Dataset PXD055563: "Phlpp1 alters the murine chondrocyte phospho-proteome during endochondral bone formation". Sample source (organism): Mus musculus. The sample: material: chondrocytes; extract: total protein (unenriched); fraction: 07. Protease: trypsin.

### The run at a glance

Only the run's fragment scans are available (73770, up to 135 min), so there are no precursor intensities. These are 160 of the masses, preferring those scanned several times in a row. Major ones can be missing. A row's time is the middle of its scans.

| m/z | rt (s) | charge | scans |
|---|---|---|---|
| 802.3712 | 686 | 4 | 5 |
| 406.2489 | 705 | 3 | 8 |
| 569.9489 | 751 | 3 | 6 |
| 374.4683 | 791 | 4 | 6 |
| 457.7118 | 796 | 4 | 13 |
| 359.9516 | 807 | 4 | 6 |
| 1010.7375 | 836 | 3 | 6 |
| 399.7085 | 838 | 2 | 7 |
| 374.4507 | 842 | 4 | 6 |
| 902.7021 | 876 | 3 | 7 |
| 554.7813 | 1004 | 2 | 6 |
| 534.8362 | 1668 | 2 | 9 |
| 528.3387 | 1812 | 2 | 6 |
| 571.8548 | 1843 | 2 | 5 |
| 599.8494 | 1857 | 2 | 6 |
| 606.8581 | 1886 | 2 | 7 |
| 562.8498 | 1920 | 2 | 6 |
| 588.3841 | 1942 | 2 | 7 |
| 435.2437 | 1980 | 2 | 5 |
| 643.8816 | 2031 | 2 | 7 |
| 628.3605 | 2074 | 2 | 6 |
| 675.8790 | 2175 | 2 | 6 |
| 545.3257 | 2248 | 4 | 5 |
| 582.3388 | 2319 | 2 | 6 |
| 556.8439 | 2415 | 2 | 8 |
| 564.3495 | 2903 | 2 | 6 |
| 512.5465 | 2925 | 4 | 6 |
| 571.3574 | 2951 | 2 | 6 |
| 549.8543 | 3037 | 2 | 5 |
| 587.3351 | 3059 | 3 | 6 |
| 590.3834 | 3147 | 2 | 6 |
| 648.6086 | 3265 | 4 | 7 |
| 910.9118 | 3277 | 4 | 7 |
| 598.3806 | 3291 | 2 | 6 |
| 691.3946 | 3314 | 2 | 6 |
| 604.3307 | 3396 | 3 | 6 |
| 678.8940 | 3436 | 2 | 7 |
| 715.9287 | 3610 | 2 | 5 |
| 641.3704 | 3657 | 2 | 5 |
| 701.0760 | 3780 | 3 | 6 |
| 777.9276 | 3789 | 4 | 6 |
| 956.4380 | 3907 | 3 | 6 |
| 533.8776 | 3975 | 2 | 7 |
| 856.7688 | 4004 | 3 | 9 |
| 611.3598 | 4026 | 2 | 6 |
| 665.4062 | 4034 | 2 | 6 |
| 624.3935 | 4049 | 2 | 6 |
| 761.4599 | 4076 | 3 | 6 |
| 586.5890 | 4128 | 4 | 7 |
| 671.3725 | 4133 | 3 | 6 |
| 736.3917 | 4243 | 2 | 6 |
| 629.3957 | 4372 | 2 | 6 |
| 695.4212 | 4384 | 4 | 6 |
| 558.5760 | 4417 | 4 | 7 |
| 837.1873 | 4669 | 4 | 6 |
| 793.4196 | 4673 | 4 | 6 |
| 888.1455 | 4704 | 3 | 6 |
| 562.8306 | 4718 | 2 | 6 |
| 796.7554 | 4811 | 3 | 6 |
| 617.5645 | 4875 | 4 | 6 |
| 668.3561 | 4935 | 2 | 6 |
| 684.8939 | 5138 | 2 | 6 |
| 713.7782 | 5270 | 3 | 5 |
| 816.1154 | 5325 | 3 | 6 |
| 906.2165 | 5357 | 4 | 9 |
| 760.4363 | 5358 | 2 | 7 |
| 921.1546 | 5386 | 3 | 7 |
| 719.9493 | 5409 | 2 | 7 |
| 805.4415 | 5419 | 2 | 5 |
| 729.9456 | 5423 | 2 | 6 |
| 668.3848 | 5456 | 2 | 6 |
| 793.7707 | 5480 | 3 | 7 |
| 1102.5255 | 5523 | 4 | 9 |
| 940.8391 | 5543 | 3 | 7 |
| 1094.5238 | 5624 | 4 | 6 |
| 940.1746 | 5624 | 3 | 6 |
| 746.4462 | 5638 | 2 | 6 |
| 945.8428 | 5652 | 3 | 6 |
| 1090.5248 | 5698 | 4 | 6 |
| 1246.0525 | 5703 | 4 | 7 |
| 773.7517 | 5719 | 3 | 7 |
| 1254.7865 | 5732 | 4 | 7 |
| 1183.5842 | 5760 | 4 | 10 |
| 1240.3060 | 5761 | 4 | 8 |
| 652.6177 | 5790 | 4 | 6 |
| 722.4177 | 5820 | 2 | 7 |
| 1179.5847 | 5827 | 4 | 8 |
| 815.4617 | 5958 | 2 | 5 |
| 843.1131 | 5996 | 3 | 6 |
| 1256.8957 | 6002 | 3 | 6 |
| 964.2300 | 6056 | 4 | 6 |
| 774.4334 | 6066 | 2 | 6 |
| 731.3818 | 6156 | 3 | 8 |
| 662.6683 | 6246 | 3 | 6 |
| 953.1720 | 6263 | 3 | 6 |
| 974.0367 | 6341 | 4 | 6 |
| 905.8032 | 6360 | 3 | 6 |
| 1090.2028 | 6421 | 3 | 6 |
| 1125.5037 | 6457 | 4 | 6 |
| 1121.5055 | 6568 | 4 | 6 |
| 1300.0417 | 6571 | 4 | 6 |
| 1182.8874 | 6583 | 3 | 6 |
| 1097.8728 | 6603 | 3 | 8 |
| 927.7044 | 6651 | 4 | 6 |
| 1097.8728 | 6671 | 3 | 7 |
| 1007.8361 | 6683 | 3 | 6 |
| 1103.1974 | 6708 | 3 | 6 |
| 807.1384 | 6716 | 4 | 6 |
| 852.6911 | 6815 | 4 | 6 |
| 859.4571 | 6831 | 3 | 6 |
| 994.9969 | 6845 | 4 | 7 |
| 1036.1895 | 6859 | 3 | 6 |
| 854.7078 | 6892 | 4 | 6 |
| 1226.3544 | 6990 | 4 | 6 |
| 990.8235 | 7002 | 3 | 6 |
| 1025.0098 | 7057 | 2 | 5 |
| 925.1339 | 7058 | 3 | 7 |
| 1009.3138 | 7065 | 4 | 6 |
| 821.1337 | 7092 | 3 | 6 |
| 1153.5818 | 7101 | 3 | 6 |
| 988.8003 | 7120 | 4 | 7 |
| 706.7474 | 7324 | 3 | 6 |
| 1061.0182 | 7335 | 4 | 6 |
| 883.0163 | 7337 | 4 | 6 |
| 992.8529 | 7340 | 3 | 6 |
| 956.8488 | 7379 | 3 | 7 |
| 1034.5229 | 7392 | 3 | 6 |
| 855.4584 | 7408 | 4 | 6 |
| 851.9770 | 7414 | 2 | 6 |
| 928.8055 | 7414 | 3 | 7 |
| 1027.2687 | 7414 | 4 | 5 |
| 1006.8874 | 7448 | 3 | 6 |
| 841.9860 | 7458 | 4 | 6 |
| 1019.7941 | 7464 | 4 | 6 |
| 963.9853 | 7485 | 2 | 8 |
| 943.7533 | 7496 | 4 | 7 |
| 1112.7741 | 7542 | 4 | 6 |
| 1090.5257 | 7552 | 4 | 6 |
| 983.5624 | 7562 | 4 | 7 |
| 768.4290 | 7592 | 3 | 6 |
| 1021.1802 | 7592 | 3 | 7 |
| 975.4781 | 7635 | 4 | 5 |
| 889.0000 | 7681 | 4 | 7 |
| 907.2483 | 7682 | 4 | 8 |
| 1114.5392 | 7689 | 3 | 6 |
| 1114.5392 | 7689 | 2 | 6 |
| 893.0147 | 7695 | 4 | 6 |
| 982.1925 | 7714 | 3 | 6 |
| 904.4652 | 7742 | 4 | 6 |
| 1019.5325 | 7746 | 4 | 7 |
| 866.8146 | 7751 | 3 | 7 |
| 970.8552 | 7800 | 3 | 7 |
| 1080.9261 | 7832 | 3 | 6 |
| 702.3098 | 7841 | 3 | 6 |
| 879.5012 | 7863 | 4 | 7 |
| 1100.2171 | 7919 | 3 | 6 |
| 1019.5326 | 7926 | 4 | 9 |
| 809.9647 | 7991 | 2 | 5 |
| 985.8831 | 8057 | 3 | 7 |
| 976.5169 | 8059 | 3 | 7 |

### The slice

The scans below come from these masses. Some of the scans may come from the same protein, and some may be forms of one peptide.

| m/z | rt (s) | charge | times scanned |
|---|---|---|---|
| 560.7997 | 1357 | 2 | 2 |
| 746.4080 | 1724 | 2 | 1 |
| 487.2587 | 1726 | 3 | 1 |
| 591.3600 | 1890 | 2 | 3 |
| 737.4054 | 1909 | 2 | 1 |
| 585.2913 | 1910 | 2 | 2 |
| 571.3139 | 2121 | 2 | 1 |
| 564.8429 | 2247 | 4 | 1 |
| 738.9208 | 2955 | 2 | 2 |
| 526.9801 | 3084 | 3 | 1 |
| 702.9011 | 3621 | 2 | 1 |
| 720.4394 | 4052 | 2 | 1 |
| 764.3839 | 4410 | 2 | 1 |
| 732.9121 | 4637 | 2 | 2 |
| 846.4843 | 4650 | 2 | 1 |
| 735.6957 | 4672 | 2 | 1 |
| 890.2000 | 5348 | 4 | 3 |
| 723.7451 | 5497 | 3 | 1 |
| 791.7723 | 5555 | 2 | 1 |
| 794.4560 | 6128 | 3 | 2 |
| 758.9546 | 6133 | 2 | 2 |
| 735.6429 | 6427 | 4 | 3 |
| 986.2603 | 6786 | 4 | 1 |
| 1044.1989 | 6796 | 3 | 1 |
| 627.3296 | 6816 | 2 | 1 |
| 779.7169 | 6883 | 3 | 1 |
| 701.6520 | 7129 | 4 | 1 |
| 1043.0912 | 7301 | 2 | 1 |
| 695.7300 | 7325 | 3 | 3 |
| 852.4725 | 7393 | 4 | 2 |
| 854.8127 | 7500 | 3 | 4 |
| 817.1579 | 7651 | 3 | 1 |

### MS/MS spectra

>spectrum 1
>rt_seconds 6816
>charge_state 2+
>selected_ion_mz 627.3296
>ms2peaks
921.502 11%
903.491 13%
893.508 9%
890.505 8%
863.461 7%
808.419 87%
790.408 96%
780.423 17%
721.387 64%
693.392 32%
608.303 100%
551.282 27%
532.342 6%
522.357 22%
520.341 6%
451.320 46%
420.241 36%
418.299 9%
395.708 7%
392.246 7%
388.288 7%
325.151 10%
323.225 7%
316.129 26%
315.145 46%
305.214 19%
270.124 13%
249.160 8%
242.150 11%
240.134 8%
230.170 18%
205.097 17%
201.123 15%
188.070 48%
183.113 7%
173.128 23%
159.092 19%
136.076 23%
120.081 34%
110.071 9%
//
Labelled peaks:
205.097  y1 +W
420.241  b1 +[TMTpro]-D
551.282  b2 +M
608.303  b3 +G
721.387  b4 +L
808.419  b5 +S
921.502  b6 +L
315.145  y2-H2O
316.129  y2-NH3
790.408  b5-H2O
903.491  b6-H2O
392.246  a1
693.392  a4
780.423  a5
893.508  a6
173.128  internal LS-CO
183.113  internal LS-H2O
201.123  internal LS
242.150  internal LQ
159.092  W immonium
305.214  tag ion
ID: [TMTpro]-DMGLSLQW
Probability correct: 0.99

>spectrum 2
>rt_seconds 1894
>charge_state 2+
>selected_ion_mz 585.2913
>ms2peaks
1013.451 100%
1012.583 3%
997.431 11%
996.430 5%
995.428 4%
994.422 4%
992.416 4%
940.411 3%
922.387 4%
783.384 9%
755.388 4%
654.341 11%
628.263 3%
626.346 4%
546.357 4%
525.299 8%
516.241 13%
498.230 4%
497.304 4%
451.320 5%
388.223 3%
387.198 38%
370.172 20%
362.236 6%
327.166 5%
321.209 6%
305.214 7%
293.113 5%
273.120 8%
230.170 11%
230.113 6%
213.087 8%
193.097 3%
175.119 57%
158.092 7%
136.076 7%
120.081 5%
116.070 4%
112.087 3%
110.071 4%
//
Labelled peaks:
175.119  y1 +R
387.198  y3 +PD
516.241  y4 +E
362.236  b1 +[TMTpro]-G
525.299  b2 +Y
654.341  b3 +E
783.384  b4 +E
158.092  y1-NH3
273.120  y2-NH3
370.172  y3-NH3
498.230  y4-H2O
628.263  y5-NH3
497.304  a2
626.346  a3
755.388  a4
213.087  internal PD
293.113  internal YE
112.087  R-NH3 immonium
136.076  Y immonium
305.214  tag ion
ID: [TMTpro]-GYEEPDR
Probability correct: 0.99

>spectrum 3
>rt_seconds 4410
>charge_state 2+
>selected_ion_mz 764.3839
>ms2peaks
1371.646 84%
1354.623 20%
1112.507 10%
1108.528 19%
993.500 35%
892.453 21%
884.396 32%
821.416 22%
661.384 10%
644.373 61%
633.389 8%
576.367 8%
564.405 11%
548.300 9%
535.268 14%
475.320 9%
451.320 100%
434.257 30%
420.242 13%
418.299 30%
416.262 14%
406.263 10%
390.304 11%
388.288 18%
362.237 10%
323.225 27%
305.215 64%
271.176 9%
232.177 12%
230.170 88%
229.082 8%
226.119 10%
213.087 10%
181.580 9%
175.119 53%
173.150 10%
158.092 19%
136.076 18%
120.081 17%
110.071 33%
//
Labelled peaks:
175.119  y1 +R
416.262  y3 +QL
644.373  y5 +VE
993.500  y8 +FSD
1108.528  y9 +D
420.242  b1 +[TMTpro]-D
535.268  b2 +D
884.396  b5 +FSD
1112.507  b7 +VE
158.092  y1-NH3
271.176  y2-NH3
120.081  F immonium
305.215  tag ion
ID: [TMTpro]-DDFSDVEQLR
Probability correct: 0.99
Probably mixed in: [TMTpro]-EGGLC[Carbamidomethyl]AALK[TMTpro], 2+, precursor 763.95. Ions: y1 451.320, b3 548.300, y2 564.405, b4 661.384, b5 821.416, b6 892.453

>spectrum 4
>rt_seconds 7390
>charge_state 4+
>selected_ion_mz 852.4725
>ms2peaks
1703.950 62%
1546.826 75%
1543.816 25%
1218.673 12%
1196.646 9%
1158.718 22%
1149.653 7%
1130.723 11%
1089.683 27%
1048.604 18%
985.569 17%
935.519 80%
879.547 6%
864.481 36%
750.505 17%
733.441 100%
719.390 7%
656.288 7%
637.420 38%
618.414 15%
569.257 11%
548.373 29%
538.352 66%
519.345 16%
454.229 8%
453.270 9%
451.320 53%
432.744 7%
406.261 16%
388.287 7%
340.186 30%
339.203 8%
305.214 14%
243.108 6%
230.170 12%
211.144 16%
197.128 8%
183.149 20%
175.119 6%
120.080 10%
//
Labelled peaks:
451.320  y1 +K[TMTpro]
538.352  y2 +S
637.420  y3 +V
750.505  y4 +I
879.547  y5 +E
1089.683  y7 +PL
406.261  b1 +[TMTpro]-T
519.345  b2 +L
618.414  b3 +V
733.441  b4 +D
864.481  b5 +M
935.519  b6 +A
1048.604  b7 +L
1149.653  b8 +T
1218.673  b9-H2O
183.149  internal PL-CO
211.144  internal PL
243.108  internal NQ
339.203  internal PLQ
340.186  internal PLE
453.270  internal PLEI
454.229  internal PLQD
569.257  internal PLQDD
656.288  internal PLQDDS
305.214  tag ion
ID: [TMTpro]-TLVDMALTSPLQDDSINQAPLEIVSK[TMTpro]
Probability correct: 0.99

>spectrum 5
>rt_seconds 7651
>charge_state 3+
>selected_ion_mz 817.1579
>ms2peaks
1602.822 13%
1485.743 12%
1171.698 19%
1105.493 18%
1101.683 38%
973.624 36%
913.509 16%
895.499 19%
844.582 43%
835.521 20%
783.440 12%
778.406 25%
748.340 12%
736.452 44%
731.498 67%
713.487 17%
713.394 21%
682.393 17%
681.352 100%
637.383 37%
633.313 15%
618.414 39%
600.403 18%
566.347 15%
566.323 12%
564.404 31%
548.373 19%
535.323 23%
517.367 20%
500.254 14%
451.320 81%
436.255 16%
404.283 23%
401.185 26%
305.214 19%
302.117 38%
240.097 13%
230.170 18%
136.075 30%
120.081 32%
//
Labelled peaks:
451.320  y1 +K[TMTpro]
566.347  y2 +D
637.383  y3 +A
736.452  y4 +V
835.521  y5 +V
404.283  b1 +[TMTpro]-V
517.367  b2 +L
618.414  b3 +T
731.498  b4 +I
844.582  b5 +L
973.624  b6 +E
1101.683  b7 +Q
1171.698  y9-CH4SO
600.403  b3-H2O
713.487  b4-H2O
302.117  internal PGM[Oxidation]
401.185  internal PGM[Oxidation]V
500.254  internal PGM[Oxidation]VV
305.214  tag ion
ID: [TMTpro]-VLTILEQIPGM[Oxidation]VVVADK[TMTpro]
Probability correct: 0.98

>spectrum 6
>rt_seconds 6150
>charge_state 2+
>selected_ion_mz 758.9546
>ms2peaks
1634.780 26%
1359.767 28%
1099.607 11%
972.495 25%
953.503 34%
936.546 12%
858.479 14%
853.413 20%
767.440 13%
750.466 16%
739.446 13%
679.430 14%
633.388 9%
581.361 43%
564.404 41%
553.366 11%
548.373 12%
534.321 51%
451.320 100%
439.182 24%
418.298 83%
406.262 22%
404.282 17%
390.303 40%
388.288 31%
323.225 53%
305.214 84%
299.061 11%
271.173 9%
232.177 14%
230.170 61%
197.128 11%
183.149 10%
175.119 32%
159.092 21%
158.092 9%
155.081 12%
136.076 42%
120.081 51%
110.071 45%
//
Labelled peaks:
451.320  y1 +K[TMTpro]
564.404  y2 +L
679.430  y3 +D
750.466  y4 +A
936.546  y5 +W
1099.607  y6 +Y
418.298  b1 +[TMTpro]-L
581.361  b2 +Y
767.440  b3 +W
953.503  b5 +AD
390.303  a1
553.366  a2
739.446  a3
136.076  Y immonium
159.092  W immonium
305.214  tag ion
ID: [TMTpro]-LYWADLK[TMTpro]
Probability correct: 0.99

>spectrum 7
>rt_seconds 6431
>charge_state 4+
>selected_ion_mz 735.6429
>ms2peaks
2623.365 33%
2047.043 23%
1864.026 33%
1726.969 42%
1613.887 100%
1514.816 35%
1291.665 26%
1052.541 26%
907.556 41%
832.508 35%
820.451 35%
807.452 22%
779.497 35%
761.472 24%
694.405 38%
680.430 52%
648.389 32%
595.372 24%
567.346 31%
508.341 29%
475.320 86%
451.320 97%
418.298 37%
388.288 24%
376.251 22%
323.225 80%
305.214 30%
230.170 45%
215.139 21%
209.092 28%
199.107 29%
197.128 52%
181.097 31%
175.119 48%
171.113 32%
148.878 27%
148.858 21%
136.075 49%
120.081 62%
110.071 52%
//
Labelled peaks:
175.119  y1 +R
820.451  y8
1052.541  y10 +TM
418.298  b1 +[TMTpro]-L
1291.665  y13-H2O
110.071  H immonium
136.075  Y immonium
305.214  tag ion
ID: [TMTpro]-LTTPTYGDLNHLVSATMSGVTTSLR
Probability correct: 0.60
Lower-ranked matches: other (0.40)

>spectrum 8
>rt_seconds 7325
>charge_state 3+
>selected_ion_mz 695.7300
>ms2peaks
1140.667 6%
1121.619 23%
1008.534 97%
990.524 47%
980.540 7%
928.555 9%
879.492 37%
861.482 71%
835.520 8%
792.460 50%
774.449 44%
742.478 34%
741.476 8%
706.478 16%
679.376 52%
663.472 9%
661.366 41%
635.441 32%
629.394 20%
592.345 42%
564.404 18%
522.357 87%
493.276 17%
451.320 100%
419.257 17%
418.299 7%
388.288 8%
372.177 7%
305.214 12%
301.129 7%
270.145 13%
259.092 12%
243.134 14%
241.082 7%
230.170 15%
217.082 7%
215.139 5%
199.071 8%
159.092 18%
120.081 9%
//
Labelled peaks:
451.320  y1 +K[TMTpro]
522.357  y2 +A
635.441  y3 +L
706.478  y4 +A
835.520  y5 +E
493.276  b2 +[TMTpro]-GM
592.345  b3 +V
679.376  b4 +S
792.460  b5 +L
879.492  b6 +S
1008.534  b7 +E
1121.619  b8 +I
661.366  b4-H2O
774.449  b5-H2O
861.482  b6-H2O
990.524  b7-H2O
980.540  a7
199.071  internal SE-H2O
215.139  internal EI-CO
217.082  internal SE
241.082  internal EE-H2O
243.134  internal EI
259.092  internal EE
372.177  internal EIE
305.214  tag ion
ID: [TMTpro]-GMVSLSEIEEALAK[TMTpro]
Probability correct: 0.99

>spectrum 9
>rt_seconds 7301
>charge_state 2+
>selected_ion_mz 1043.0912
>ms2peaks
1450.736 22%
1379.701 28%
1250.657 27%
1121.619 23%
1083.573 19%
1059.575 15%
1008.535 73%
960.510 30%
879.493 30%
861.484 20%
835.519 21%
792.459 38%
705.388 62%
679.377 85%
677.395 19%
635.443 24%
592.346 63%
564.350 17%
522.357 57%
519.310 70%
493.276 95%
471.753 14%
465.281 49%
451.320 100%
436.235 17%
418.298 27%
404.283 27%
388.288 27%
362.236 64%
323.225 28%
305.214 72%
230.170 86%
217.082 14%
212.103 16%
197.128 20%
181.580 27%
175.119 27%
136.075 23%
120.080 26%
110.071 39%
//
Same neutral mass as scan 8, in a different charge state and at about the same time. Recurring here: that scan's b5, b6, b7, b8, y1, y2, y3 and y5.
Labelled peaks:
451.320  y1 +K[TMTpro]
522.357  y2 +A
635.443  y3 +L
835.519  y5 +EA
362.236  b1 +[TMTpro]-G
493.276  b2 +M
592.346  b3 +V
679.377  b4 +S
792.459  b5 +L
879.493  b6 +S
1008.535  b7 +E
1121.619  b8 +I
1250.657  b9 +E
1379.701  b10 +E
1450.736  b11 +A
861.484  b6-H2O
465.281  a2
564.350  a3
217.082  internal SE
305.214  tag ion
ID: [TMTpro]-GMVSLSEIEEALAK[TMTpro]
Probability correct: 0.99

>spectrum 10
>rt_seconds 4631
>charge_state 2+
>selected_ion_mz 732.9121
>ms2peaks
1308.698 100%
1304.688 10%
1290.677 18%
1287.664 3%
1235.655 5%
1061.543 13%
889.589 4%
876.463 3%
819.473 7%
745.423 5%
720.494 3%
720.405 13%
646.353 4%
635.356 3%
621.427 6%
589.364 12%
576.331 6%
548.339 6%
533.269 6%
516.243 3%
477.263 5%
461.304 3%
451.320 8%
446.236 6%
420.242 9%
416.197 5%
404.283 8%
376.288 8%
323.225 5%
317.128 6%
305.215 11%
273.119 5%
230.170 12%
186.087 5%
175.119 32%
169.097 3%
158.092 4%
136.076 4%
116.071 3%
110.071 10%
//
Labelled peaks:
175.119  y1 +R
446.236  y4 +GVD
533.269  y5 +S
646.353  y6 +I
745.423  y7 +V
876.463  y8 +M
1061.543  y10 +GQ
404.283  b1 +[TMTpro]-V
461.304  b2 +G
589.364  b3 +Q
720.405  b4 +M
819.473  b5 +V
158.092  y1-NH3
273.119  y2-NH3
516.243  y5-NH3
376.288  a1
317.128  internal GQM
416.197  internal GQMV
305.215  tag ion
ID: [TMTpro]-VGQMVISGVDR
Probability correct: 0.99

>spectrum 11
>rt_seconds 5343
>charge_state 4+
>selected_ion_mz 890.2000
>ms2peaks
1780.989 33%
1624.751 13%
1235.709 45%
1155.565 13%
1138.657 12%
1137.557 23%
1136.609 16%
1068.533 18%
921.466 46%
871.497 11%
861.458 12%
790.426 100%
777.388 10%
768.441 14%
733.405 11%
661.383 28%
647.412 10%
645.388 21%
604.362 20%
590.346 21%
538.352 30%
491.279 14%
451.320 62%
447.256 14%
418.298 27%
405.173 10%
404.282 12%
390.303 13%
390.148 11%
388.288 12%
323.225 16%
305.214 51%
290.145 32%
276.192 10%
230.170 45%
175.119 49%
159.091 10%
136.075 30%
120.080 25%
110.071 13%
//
Labelled peaks:
451.320  y1 +K[TMTpro]
538.352  y2 +S
768.441  y4 +TE
1136.609  y8
1780.989  y11 +PK[TMTpro]D
491.279  b2 +[TMTpro]-GE
590.346  b3 +V
661.383  b4 +A
790.426  b5 +E
921.466  b6 +M
1068.533  b7 +F
1155.565  b8 +S
1137.557  b8-H2O
645.388  internal PK[TMTpro]D
120.080  F immonium
136.075  Y immonium
305.214  tag ion
ID: [TMTpro]-GEVAEMFSYEESNPK[TMTpro]DPAAETESK[TMTpro]
Probability correct: 0.99

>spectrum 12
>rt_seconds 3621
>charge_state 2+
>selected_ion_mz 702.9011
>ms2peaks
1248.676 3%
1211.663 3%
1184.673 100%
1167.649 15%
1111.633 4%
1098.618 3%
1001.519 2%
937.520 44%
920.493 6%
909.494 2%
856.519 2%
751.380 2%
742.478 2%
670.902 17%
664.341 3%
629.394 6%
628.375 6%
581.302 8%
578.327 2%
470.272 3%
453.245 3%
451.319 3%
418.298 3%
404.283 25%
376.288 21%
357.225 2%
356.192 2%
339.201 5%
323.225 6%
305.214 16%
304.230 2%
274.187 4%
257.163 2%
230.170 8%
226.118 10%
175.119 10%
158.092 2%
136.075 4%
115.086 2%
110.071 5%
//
Labelled peaks:
175.119  y1 +R
274.187  y2 +V
1001.519  y8
404.283  b1 +[TMTpro]-V
629.394  b3 +PQ
742.478  b4 +L
856.519  b5 +N
158.092  y1-NH3
257.163  y2-NH3
357.225  y3-CH4SO
937.520  y8-CH4SO
376.288  a1
670.902  precursor-CH4SO++
339.201  internal PQL
356.192  internal QLN
453.245  internal PQLN
581.302  internal PQLNQ
305.214  tag ion
ID: [TMTpro]-VPQLNQM[Oxidation]VR
Probability correct: 0.99

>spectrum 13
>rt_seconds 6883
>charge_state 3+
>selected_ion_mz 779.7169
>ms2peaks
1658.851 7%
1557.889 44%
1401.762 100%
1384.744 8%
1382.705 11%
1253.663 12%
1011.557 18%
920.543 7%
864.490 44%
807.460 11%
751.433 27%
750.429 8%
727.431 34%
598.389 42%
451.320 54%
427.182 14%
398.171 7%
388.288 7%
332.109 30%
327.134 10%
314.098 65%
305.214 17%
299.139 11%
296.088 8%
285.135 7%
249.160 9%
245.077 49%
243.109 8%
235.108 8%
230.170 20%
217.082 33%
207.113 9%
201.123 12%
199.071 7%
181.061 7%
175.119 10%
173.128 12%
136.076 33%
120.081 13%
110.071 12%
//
Labelled peaks:
451.320  y1 +K[TMTpro]
598.389  y2 +F
727.431  y3 +E
864.490  y4 +H
1011.557  y5 +F
1253.663  y7 +NQ
1382.705  y8 +E
1658.851  y10 +YI
245.077  b2 +DE
332.109  b3 +S
314.098  b3-H2O
427.182  b4-H2O
217.082  a2
173.128  internal SL-CO
201.123  internal SL
207.113  internal AY-CO
235.108  internal AY
243.109  internal NQ
285.135  internal FH
299.139  internal YY-CO
327.134  internal YY
398.171  internal AYY
110.071  H immonium
120.081  F immonium
136.076  Y immonium
305.214  tag ion
ID: DESLAYYIENQFHEFK[TMTpro]
Probability correct: 0.99

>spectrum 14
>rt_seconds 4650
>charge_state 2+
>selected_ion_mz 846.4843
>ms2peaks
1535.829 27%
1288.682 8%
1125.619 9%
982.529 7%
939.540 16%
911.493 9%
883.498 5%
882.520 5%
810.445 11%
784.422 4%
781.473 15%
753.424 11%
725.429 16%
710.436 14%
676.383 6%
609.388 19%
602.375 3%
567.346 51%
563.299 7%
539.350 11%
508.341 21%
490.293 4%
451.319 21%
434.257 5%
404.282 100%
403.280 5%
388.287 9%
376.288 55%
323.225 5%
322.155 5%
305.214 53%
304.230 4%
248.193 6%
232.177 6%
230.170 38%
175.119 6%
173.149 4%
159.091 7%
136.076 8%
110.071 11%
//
Labelled peaks:
451.319  y1 +K[TMTpro]
508.341  y2 +G
609.388  y3 +T
710.436  y4 +T
781.473  y5 +A
882.520  y6 +T
939.540  y7 +G
1125.619  y8 +W
1288.682  y9 +Y
404.282  b1 +[TMTpro]-V
567.346  b2 +Y
753.424  b3 +W
810.445  b4 +G
911.493  b5 +T
982.529  b6 +A
376.288  a1
539.350  a2
725.429  a3
883.498  a5
136.076  Y immonium
159.091  W immonium
305.214  tag ion
ID: [TMTpro]-VYWGTATTGK[TMTpro]
Probability correct: 0.99

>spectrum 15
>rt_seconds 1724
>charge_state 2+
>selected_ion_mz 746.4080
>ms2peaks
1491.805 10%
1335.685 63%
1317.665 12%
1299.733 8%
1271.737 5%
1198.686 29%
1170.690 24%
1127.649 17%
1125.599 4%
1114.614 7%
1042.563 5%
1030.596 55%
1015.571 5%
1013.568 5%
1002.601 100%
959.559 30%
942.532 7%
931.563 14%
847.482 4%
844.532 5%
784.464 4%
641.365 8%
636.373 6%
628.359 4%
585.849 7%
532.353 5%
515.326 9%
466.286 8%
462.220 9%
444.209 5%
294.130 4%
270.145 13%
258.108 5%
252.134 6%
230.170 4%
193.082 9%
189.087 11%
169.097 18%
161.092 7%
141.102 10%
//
Labelled peaks:
193.082  y2 +SS
294.130  y3 +T
462.220  y5 +PA
532.353  b2 +[TMTpro]-AR
959.559  b7
1030.596  b8 +A
1127.649  b9 +P
1198.686  b10 +A
1299.733  b11 +T
444.209  y5-H2O
515.326  b2-NH3
784.464  b5-NH3
942.532  b7-NH3
1013.568  b8-NH3
641.365  b11-H2O++
931.563  a7
1002.601  a8
1170.690  a10
1271.737  a11
1491.805  precursor
252.134  internal PAT-H2O
270.145  internal PAT
ID: [TMTpro]-ARPATASAPATSS
Probability correct: 0.99

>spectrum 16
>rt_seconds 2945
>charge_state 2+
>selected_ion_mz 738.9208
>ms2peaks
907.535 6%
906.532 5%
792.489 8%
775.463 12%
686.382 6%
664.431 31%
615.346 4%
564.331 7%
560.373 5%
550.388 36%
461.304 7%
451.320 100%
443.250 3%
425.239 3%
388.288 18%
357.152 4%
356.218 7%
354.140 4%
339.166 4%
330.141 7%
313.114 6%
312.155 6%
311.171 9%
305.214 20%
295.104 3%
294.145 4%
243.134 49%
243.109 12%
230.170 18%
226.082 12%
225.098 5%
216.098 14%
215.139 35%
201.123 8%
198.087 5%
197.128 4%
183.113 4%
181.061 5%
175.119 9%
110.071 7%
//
Labelled peaks:
451.320  y1 +K[TMTpro]
550.388  y2 +V
664.431  y3 +N
792.489  y4 +Q
906.532  y5 +N
243.134  b2 +LE
356.218  b3 +L
443.250  b4 +S
775.463  y4-NH3
425.239  b4-H2O
215.139  a2
183.113  internal LS-H2O
198.087  internal SQ-H2O
201.123  internal LS
216.098  internal SQ
243.109  internal QN
330.141  internal SQN
357.152  internal NQN
305.214  tag ion
907.535  y5 isotope
ID: LELSQNQNVK[TMTpro]
Probability correct: 0.99

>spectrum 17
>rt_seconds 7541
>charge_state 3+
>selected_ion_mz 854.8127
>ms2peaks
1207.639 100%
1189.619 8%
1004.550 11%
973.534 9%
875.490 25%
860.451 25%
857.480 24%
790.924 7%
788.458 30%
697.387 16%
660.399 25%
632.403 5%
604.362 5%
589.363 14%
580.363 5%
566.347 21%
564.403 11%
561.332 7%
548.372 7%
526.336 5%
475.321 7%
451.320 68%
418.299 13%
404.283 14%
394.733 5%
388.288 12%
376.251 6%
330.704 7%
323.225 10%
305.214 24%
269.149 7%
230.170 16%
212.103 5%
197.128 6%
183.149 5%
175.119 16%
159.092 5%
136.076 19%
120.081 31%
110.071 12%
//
Labelled peaks:
451.320  y1 +K[TMTpro]
566.347  y2 +D
697.387  y3 +M
860.451  y4 +Y
973.534  y5 +I
404.283  b1 +[TMTpro]-V
475.321  b2 +A
589.363  b3 +N
660.399  b4 +A
788.458  b5 +Q
875.490  b6 +S
1207.639  b9 +FNA
857.480  b6-H2O
1004.550  b7-H2O
1189.619  b9-H2O
632.403  a4
120.081  F immonium
136.076  Y immonium
305.214  tag ion
ID: [TMTpro]-VANAQSFNAIGVLIYMDK[TMTpro]
Probability correct: 0.99

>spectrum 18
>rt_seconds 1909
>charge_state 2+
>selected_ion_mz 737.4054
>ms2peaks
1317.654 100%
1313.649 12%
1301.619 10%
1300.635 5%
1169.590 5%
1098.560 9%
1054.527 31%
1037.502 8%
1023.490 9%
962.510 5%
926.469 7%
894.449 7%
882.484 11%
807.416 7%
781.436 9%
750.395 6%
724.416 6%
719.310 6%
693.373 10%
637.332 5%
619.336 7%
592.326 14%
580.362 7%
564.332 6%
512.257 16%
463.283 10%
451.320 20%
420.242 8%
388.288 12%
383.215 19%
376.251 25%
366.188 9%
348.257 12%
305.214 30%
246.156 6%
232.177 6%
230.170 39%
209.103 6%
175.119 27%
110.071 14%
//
Labelled peaks:
451.320  y1 +K[TMTpro]
580.362  y2 +E
724.416  y4 +GS
882.484  y6 +AS
1098.560  y8 +SE
376.251  b1 +[TMTpro]-A
463.283  b2 +S
592.326  b3 +E
750.395  b5 +AS
807.416  b6 +G
894.449  b7 +S
1023.490  b8 +E
348.257  a1
564.332  a3
305.214  tag ion
ID: [TMTpro]-ASEASGSEK[TMTpro]
Probability correct: 0.99

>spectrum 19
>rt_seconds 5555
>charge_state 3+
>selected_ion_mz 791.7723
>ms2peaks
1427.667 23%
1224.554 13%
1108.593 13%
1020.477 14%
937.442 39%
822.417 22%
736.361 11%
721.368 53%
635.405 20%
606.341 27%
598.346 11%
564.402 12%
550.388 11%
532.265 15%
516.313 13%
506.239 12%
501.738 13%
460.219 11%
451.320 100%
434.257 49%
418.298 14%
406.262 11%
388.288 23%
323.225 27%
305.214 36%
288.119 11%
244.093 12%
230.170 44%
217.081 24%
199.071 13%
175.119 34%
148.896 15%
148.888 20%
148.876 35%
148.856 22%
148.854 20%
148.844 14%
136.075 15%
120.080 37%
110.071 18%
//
Labelled peaks: none
ID: no reliable match

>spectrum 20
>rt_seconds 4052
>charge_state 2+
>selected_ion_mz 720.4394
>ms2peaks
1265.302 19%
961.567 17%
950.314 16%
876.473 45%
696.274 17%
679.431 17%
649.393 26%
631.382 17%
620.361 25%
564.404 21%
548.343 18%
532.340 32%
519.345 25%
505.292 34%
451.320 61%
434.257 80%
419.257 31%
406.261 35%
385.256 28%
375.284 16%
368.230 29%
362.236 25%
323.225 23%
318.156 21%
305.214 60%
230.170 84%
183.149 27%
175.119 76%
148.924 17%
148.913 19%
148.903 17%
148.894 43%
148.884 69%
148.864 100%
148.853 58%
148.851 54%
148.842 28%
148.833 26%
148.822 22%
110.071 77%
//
Labelled peaks:
451.320  y1 +K[TMTpro]
564.404  y2 +L
679.431  y3 +D
362.236  b1 +[TMTpro]-G
419.257  b2 +G
532.340  b3 +L
876.473  b6 +TQD
305.214  tag ion
ID: [TMTpro]-GGLTQDLK[TMTpro]
Probability correct: 0.80
Lower-ranked matches: other (0.20)

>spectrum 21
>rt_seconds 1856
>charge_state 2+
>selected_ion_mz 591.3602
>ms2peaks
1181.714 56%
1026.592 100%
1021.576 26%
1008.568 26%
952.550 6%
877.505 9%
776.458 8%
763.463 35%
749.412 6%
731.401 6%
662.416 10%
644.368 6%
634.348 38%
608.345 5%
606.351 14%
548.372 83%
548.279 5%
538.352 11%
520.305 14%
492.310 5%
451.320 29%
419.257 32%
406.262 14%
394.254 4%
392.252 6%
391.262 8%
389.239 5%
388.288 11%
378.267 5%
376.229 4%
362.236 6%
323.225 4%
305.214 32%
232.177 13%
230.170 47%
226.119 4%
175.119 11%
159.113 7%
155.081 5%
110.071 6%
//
Labelled peaks: none
ID: no confident match

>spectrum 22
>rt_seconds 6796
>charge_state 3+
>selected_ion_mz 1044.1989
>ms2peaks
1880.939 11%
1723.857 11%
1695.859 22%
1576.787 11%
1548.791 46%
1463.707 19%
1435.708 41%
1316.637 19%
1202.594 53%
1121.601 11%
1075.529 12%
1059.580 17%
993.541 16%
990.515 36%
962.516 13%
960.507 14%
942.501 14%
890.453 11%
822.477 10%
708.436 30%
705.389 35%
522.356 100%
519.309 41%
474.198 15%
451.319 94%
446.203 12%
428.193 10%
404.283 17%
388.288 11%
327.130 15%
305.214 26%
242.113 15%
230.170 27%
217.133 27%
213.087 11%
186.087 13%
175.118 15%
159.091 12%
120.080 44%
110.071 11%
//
Labelled peaks:
451.319  y1 +K[TMTpro]
522.356  y2 +A
708.436  y3 +W
822.477  y4 +N
993.541  y6 +GN
1121.601  y8 +GA
242.113  b3 +SGP
446.203  b5 +FG
990.515  b9
1202.594  b11 +PD
1316.637  b12 +N
1463.707  b13 +F
1576.787  b14 +I
1723.857  b15 +F
428.193  b5-H2O
962.516  a9
1435.708  a13
1548.791  a14
1695.859  a15
186.087  internal GQ
213.087  internal PD
327.130  internal PDN
474.198  internal PDNF
120.080  F immonium
159.091  W immonium
305.214  tag ion
ID: SGPFGQLFRPDNFIFGQTGAGNNWAK[TMTpro]
Probability correct: 0.99

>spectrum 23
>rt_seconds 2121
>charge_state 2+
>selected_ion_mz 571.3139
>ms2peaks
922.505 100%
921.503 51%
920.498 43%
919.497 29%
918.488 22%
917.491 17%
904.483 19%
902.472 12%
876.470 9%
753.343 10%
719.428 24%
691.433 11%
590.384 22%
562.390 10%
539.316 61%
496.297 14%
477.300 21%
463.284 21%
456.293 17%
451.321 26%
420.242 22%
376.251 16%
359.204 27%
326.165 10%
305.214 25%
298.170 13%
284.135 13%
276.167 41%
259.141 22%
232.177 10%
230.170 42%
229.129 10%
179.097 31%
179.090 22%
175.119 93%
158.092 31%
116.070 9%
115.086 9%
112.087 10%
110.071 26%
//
Labelled peaks:
175.119  y1 +R
276.167  y2 +T
376.251  b1 +[TMTpro]-A
477.300  b2 +T
590.384  b3 +I
719.428  b4 +E
158.092  y1-NH3
259.141  y2-NH3
359.204  y3-CH4SO
562.390  a3
691.433  a4
539.316  precursor-CH4SO++
112.087  R-NH3 immonium
305.214  tag ion
ID: [TMTpro]-ATIEM[Oxidation]TR
Probability correct: 0.99

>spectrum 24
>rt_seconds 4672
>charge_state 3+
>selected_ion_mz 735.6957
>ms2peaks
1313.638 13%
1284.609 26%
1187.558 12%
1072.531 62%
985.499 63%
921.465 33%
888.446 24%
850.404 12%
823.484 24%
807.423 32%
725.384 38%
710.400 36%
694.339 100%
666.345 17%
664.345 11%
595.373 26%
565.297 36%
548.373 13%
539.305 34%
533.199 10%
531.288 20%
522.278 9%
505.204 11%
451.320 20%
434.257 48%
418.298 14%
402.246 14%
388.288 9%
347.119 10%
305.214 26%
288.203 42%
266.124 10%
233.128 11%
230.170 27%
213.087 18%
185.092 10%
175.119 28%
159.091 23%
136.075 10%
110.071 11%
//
Labelled peaks:
175.119  y1 +R
402.246  y3 +QV
539.305  y4 +H
725.384  y5 +W
888.446  y6 +Y
985.499  y7 +P
1072.531  y8 +S
1187.558  y9 +D
1284.609  y10 +P
434.257  b1 +[TMTpro]-E
565.297  b2 +M
694.339  b3 +E
807.423  b4 +L
921.465  b5 +N
522.278  y4-NH3
666.345  a3
185.092  internal SP
213.087  internal PD
266.124  internal HQ
110.071  H immonium
136.075  Y immonium
159.091  W immonium
305.214  tag ion
ID: [TMTpro]-EMELNPDSPYWHQVR
Probability correct: 0.99

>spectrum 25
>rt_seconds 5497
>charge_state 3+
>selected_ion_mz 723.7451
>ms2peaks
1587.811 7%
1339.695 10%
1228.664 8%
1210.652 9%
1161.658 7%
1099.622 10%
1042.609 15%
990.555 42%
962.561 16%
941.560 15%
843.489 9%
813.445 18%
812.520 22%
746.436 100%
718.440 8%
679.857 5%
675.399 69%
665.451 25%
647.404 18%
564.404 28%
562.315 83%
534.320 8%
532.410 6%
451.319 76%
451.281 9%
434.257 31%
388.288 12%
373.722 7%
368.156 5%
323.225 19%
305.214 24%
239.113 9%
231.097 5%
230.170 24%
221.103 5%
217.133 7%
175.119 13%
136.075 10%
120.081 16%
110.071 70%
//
Labelled peaks:
451.319  y1 +K[TMTpro]
564.404  y2 +I
665.451  y3 +T
812.520  y4 +F
941.560  y5 +E
1042.609  y6 +T
434.257  b1 +[TMTpro]-E
562.315  b2 +Q
675.399  b3 +I
746.436  b4 +A
843.489  b5 +P
990.555  b6 +F
1228.664  b8 +HT
1161.658  y7-H2O
1210.652  b8-H2O
1339.695  b9-H2O
1587.811  b11-H2O
534.320  a2
647.404  a3
718.440  a4
962.561  a6
221.103  internal HT-H2O
231.097  internal TE
239.113  internal HT
368.156  internal HTE
110.071  H immonium
120.081  F immonium
305.214  tag ion
ID: [TMTpro]-EQIAPFHTEFTIK[TMTpro]
Probability correct: 0.99

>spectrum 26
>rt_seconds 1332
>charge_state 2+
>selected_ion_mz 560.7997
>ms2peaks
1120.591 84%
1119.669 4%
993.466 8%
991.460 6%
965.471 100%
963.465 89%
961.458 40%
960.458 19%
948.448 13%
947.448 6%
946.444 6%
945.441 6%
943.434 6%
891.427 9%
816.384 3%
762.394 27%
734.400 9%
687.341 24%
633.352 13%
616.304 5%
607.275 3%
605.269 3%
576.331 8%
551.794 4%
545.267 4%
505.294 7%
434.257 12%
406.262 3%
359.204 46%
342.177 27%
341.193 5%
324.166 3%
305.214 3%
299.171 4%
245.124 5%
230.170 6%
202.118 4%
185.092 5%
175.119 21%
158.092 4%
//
Labelled peaks:
175.119  y1 +R
359.204  y3 +PS
545.267  y5 +GE
616.304  y6 +A
687.341  y7 +A
434.257  b1 +[TMTpro]-E
505.294  b2 +A
576.331  b3 +A
633.352  b4 +G
762.394  b5 +E
158.092  y1-NH3
245.124  y2-NH3
341.193  y3-H2O
342.177  y3-NH3
406.262  a1
734.400  a5
551.794  precursor-H2O++
1120.591  precursor
305.214  tag ion
ID: [TMTpro]-EAAGEPSR
Probability correct: 0.99

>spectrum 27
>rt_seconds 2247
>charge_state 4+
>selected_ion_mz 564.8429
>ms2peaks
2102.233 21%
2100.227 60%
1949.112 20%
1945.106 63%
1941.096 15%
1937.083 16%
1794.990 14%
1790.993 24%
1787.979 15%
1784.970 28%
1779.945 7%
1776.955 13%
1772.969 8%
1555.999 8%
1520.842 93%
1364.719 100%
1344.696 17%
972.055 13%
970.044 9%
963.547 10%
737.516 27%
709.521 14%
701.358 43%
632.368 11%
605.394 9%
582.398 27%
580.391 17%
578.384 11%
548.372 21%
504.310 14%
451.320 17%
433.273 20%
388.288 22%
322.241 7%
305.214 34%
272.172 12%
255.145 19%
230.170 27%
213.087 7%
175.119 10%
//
Labelled peaks:
175.119  y1 +R
272.172  y2 +P
701.358  y7
737.516  b1 +[TMTpro]-K[TMTpro]
1555.999  b6
255.145  y2-NH3
709.521  a1
305.214  tag ion
ID: [TMTpro]-K[TMTpro]PTSTK[TMTpro]PSSSAPR
Probability correct: 0.90

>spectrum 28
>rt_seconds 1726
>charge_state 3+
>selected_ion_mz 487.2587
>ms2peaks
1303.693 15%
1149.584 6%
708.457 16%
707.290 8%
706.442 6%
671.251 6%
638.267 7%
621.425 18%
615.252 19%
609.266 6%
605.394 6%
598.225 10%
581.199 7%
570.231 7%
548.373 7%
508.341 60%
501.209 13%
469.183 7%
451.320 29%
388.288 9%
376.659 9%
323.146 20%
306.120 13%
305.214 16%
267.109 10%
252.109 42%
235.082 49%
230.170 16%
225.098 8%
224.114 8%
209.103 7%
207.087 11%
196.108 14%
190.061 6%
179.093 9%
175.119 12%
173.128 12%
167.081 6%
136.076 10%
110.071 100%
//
Labelled peaks:
451.320  y1 +K[TMTpro]
508.341  y2 +G
621.425  y3 +L
708.457  y4 +S
252.109  b2 +NH
323.146  b3 +A
615.252  b5 +YE
376.659  b6++ +H
235.082  b2-NH3
306.120  b3-NH3
469.183  b4-NH3
598.225  b5-NH3
224.114  a2
207.087  internal HS-H2O
209.103  internal HA
225.098  internal HS
267.109  internal EH
501.209  internal HAYE
110.071  H immonium
136.076  Y immonium
305.214  tag ion
ID: NHAYEHSLGK[TMTpro]
Probability correct: 0.99

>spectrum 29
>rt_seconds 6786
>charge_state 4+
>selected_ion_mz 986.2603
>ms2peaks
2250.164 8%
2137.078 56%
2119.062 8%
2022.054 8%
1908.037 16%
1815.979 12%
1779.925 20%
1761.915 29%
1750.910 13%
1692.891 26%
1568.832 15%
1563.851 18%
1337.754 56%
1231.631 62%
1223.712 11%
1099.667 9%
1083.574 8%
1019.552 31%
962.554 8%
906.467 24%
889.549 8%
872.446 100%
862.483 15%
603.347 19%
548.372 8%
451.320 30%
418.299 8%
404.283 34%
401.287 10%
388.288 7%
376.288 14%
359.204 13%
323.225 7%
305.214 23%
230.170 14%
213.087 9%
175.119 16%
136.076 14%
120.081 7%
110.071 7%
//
Labelled peaks:
175.119  y1 +R
359.204  y3 +PS
906.467  y8
1019.552  y9 +L
1231.631  y11 +PD
404.283  b1 +[TMTpro]-V
1223.712  b5
1337.754  b6 +N
1563.851  b8 +PE
1692.891  b9 +E
1779.925  b10 +S
2022.054  b12 +IE
2137.078  b13 +D
2250.164  b14 +I
1761.915  b10-H2O
2119.062  b13-H2O
376.288  a1
213.087  internal PD
136.076  Y immonium
305.214  tag ion
ID: [TMTpro]-VEK[TMTpro]EENPEESIEDIYANIPDLPSSYIPSR
Probability correct: 0.99

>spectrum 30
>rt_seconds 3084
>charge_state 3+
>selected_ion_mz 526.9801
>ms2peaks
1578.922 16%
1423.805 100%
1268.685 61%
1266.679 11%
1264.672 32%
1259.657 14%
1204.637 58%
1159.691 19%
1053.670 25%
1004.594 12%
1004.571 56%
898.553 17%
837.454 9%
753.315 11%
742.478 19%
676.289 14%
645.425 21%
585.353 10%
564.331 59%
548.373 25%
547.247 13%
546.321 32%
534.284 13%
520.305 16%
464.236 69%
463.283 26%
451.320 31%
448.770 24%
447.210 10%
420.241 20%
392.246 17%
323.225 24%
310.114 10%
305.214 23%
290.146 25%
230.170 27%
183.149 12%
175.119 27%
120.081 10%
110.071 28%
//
Labelled peaks:
451.320  y1 +K[TMTpro]
548.373  y2 +P
645.425  y3 +P
742.478  y4 +P
1159.691  y7 +NFR
420.241  b1 +[TMTpro]-N[Deamidated]
534.284  b2 +N
837.454  b4 +FR
392.246  a1
1578.922  precursor
120.081  F immonium
305.214  tag ion
ID: [TMTpro]-N[Deamidated]NFRPPPK[TMTpro]
Probability correct: 0.98

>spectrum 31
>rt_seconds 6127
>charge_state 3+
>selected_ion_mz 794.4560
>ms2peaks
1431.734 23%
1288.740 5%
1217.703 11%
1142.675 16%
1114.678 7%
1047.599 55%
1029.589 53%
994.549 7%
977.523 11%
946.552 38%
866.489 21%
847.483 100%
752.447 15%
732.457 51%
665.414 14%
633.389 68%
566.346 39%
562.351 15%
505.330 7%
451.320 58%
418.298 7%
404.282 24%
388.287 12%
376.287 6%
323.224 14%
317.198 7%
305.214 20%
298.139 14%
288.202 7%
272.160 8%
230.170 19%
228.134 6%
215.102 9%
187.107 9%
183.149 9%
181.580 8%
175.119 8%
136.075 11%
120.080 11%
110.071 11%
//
Labelled peaks:
451.320  y1 +K[TMTpro]
566.346  y2 +D
665.414  y3 +V
752.447  y4 +S
866.489  y5 +N
994.549  y6 +Q
404.282  b1 +[TMTpro]-V
505.330  b2 +T
562.351  b3 +G
633.389  b4 +A
732.457  b5 +V
847.483  b6 +D
946.552  b7 +V
1047.599  b8 +T
1217.703  b10 +LG
1288.740  b11 +A
977.523  y6-NH3
1029.589  b8-H2O
1142.675  b9-H2O
376.287  a1
187.107  internal SV
215.102  internal VD
228.134  internal VQ
272.160  internal TLG
305.214  tag ion
ID: [TMTpro]-VTGAVDVTLGAVQNSVDK[TMTpro]
Probability correct: 0.99

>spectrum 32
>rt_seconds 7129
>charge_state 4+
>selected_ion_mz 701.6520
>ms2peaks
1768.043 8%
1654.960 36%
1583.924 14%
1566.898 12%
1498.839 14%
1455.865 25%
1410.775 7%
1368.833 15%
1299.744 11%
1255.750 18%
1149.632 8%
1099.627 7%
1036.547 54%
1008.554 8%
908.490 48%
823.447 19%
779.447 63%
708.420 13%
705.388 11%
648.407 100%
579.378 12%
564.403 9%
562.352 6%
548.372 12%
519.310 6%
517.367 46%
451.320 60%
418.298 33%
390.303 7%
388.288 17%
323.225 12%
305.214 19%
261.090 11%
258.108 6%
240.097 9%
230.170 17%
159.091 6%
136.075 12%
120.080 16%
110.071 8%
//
Labelled peaks:
451.320  y1 +K[TMTpro]
579.378  y2 +Q
708.420  y3 +E
823.447  y4 +D
1255.750  y5 +K[TMTpro]
1368.833  y6 +L
1455.865  y7 +S
1583.924  y8 +Q
1654.960  y9 +A
1768.043  y10 +I
418.298  b1 +[TMTpro]-L
517.367  b2 +V
648.407  b3 +M
779.447  b4 +M
908.490  b5 +E
1036.547  b6 +Q
1149.632  b7 +I
562.352  y2-NH3
1566.898  y8-NH3
390.303  a1
1008.554  a6
240.097  internal EQ-H2O
258.108  internal EQ
261.090  internal ME
305.214  tag ion
ID: [TMTpro]-LVMMEQIAQSLK[TMTpro]DEQK[TMTpro]
Probability correct: 0.99

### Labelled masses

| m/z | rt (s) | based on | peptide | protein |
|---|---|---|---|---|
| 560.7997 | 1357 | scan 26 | [TMTpro]-EAAGEPSR | Scarf2 |
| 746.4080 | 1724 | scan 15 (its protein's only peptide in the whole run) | [TMTpro]-ARPATASAPATSS | Nsmce3 (rests on one peptide) |
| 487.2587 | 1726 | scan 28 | NHAYEHSLGK[TMTpro] | Plin3 |
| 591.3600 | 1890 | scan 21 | unassigned | - |
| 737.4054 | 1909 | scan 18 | [TMTpro]-ASEASGSEK[TMTpro] | Scarf2 |
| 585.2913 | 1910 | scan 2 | [TMTpro]-GYEEPDR | Tfrc |
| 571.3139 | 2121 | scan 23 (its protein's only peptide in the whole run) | [TMTpro]-ATIEM[Oxidation]TR | Oxa1l (rests on one peptide) |
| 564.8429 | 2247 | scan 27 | [TMTpro]-K[TMTpro]PTSTK[TMTpro]PSSSAPR | Map4 |
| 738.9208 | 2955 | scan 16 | LELSQNQNVK[TMTpro] | Tfrc |
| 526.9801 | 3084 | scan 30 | [TMTpro]-N[Deamidated]NFRPPPK[TMTpro] | Dimt1 |
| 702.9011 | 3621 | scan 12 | [TMTpro]-VPQLNQM[Oxidation]VR | Tfrc |
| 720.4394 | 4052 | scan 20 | [TMTpro]-GGLTQDLK[TMTpro] (uncertain) | Coa7, if the peptide is right |
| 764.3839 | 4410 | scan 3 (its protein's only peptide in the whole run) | [TMTpro]-DDFSDVEQLR | Ndfip2 (rests on one peptide) |
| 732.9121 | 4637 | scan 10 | [TMTpro]-VGQMVISGVDR | Plin3 |
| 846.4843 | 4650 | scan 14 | [TMTpro]-VYWGTATTGK[TMTpro] | Yars1 |
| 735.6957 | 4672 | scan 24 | [TMTpro]-EMELNPDSPYWHQVR | Plbd2 |
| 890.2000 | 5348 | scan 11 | [TMTpro]-GEVAEMFSYEESNPK[TMTpro]DPAAETESK[TMTpro] | Hm13 |
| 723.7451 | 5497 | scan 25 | [TMTpro]-EQIAPFHTEFTIK[TMTpro] | Cog3 |
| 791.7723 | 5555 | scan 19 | unassigned | - |
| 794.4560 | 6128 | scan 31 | [TMTpro]-VTGAVDVTLGAVQNSVDK[TMTpro] | Plin3 |
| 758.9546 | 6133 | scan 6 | [TMTpro]-LYWADLK[TMTpro] | Tfrc |
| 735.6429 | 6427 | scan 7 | [TMTpro]-LTTPTYGDLNHLVSATMSGVTTSLR (uncertain) | Tubb6, if the peptide is right |
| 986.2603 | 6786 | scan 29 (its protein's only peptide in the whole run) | [TMTpro]-VEK[TMTpro]EENPEESIEDIYANIPDLPSSYIPSR | Palmd (rests on one peptide) |
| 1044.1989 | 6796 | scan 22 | SGPFGQLFRPDNFIFGQTGAGNNWAK[TMTpro] | Tubb6 |
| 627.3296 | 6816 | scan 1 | [TMTpro]-DMGLSLQW | Tfrc |
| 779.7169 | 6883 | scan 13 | DESLAYYIENQFHEFK[TMTpro] | Tfrc |
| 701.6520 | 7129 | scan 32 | [TMTpro]-LVMMEQIAQSLK[TMTpro]DEQK[TMTpro] | Cog3 |
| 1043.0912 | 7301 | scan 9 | [TMTpro]-GMVSLSEIEEALAK[TMTpro] | Map4 |
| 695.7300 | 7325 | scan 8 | [TMTpro]-GMVSLSEIEEALAK[TMTpro] | Map4 |
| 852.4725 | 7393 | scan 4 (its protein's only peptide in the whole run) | [TMTpro]-TLVDMALTSPLQDDSINQAPLEIVSK[TMTpro] | Cmip (rests on one peptide) |
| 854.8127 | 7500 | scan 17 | [TMTpro]-VANAQSFNAIGVLIYMDK[TMTpro] | Tfrc |
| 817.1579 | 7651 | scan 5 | [TMTpro]-VLTILEQIPGM[Oxidation]VVVADK[TMTpro] | Plbd2 |

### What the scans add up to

- Scans 1, 2, 6, 12, 13, 16 and 17: 7 peptides of Transferrin receptor protein 1 (Tfrc, Q62351). These scans cover residues 124-130, 164-179, 270-287, 367-376, 397-403, 583-591 and 637-644 of its 763 residues.
- Scans 5 and 24: 2 peptides of Putative phospholipase B-like 2 (Plbd2, Q3TCN2). These scans cover residues 174-188 and 402-418 of its 594 residues.
- Scans 8, 9 and 27: 2 peptides of Microtubule-associated protein 4 (Map4, P27546). These scans cover residues 378-391 and 880-892 of its 1125 residues.
- Scans 10, 28 and 31: 3 peptides of Perilipin-3 (Plin3, Q9DBG5). These scans cover residues 151-168, 185-195 and 252-261 of its 437 residues.
- Scans 18 and 26: 2 peptides of Scavenger receptor class F member 2 (Scarf2, P59222). These scans cover residues 783-791 and 818-825 of its 833 residues.
- Scans 25 and 32: 2 peptides of Conserved oligomeric Golgi complex subunit 3 (Cog3, Q8CI04). These scans cover residues 484-499 and 613-625 of its 820 residues.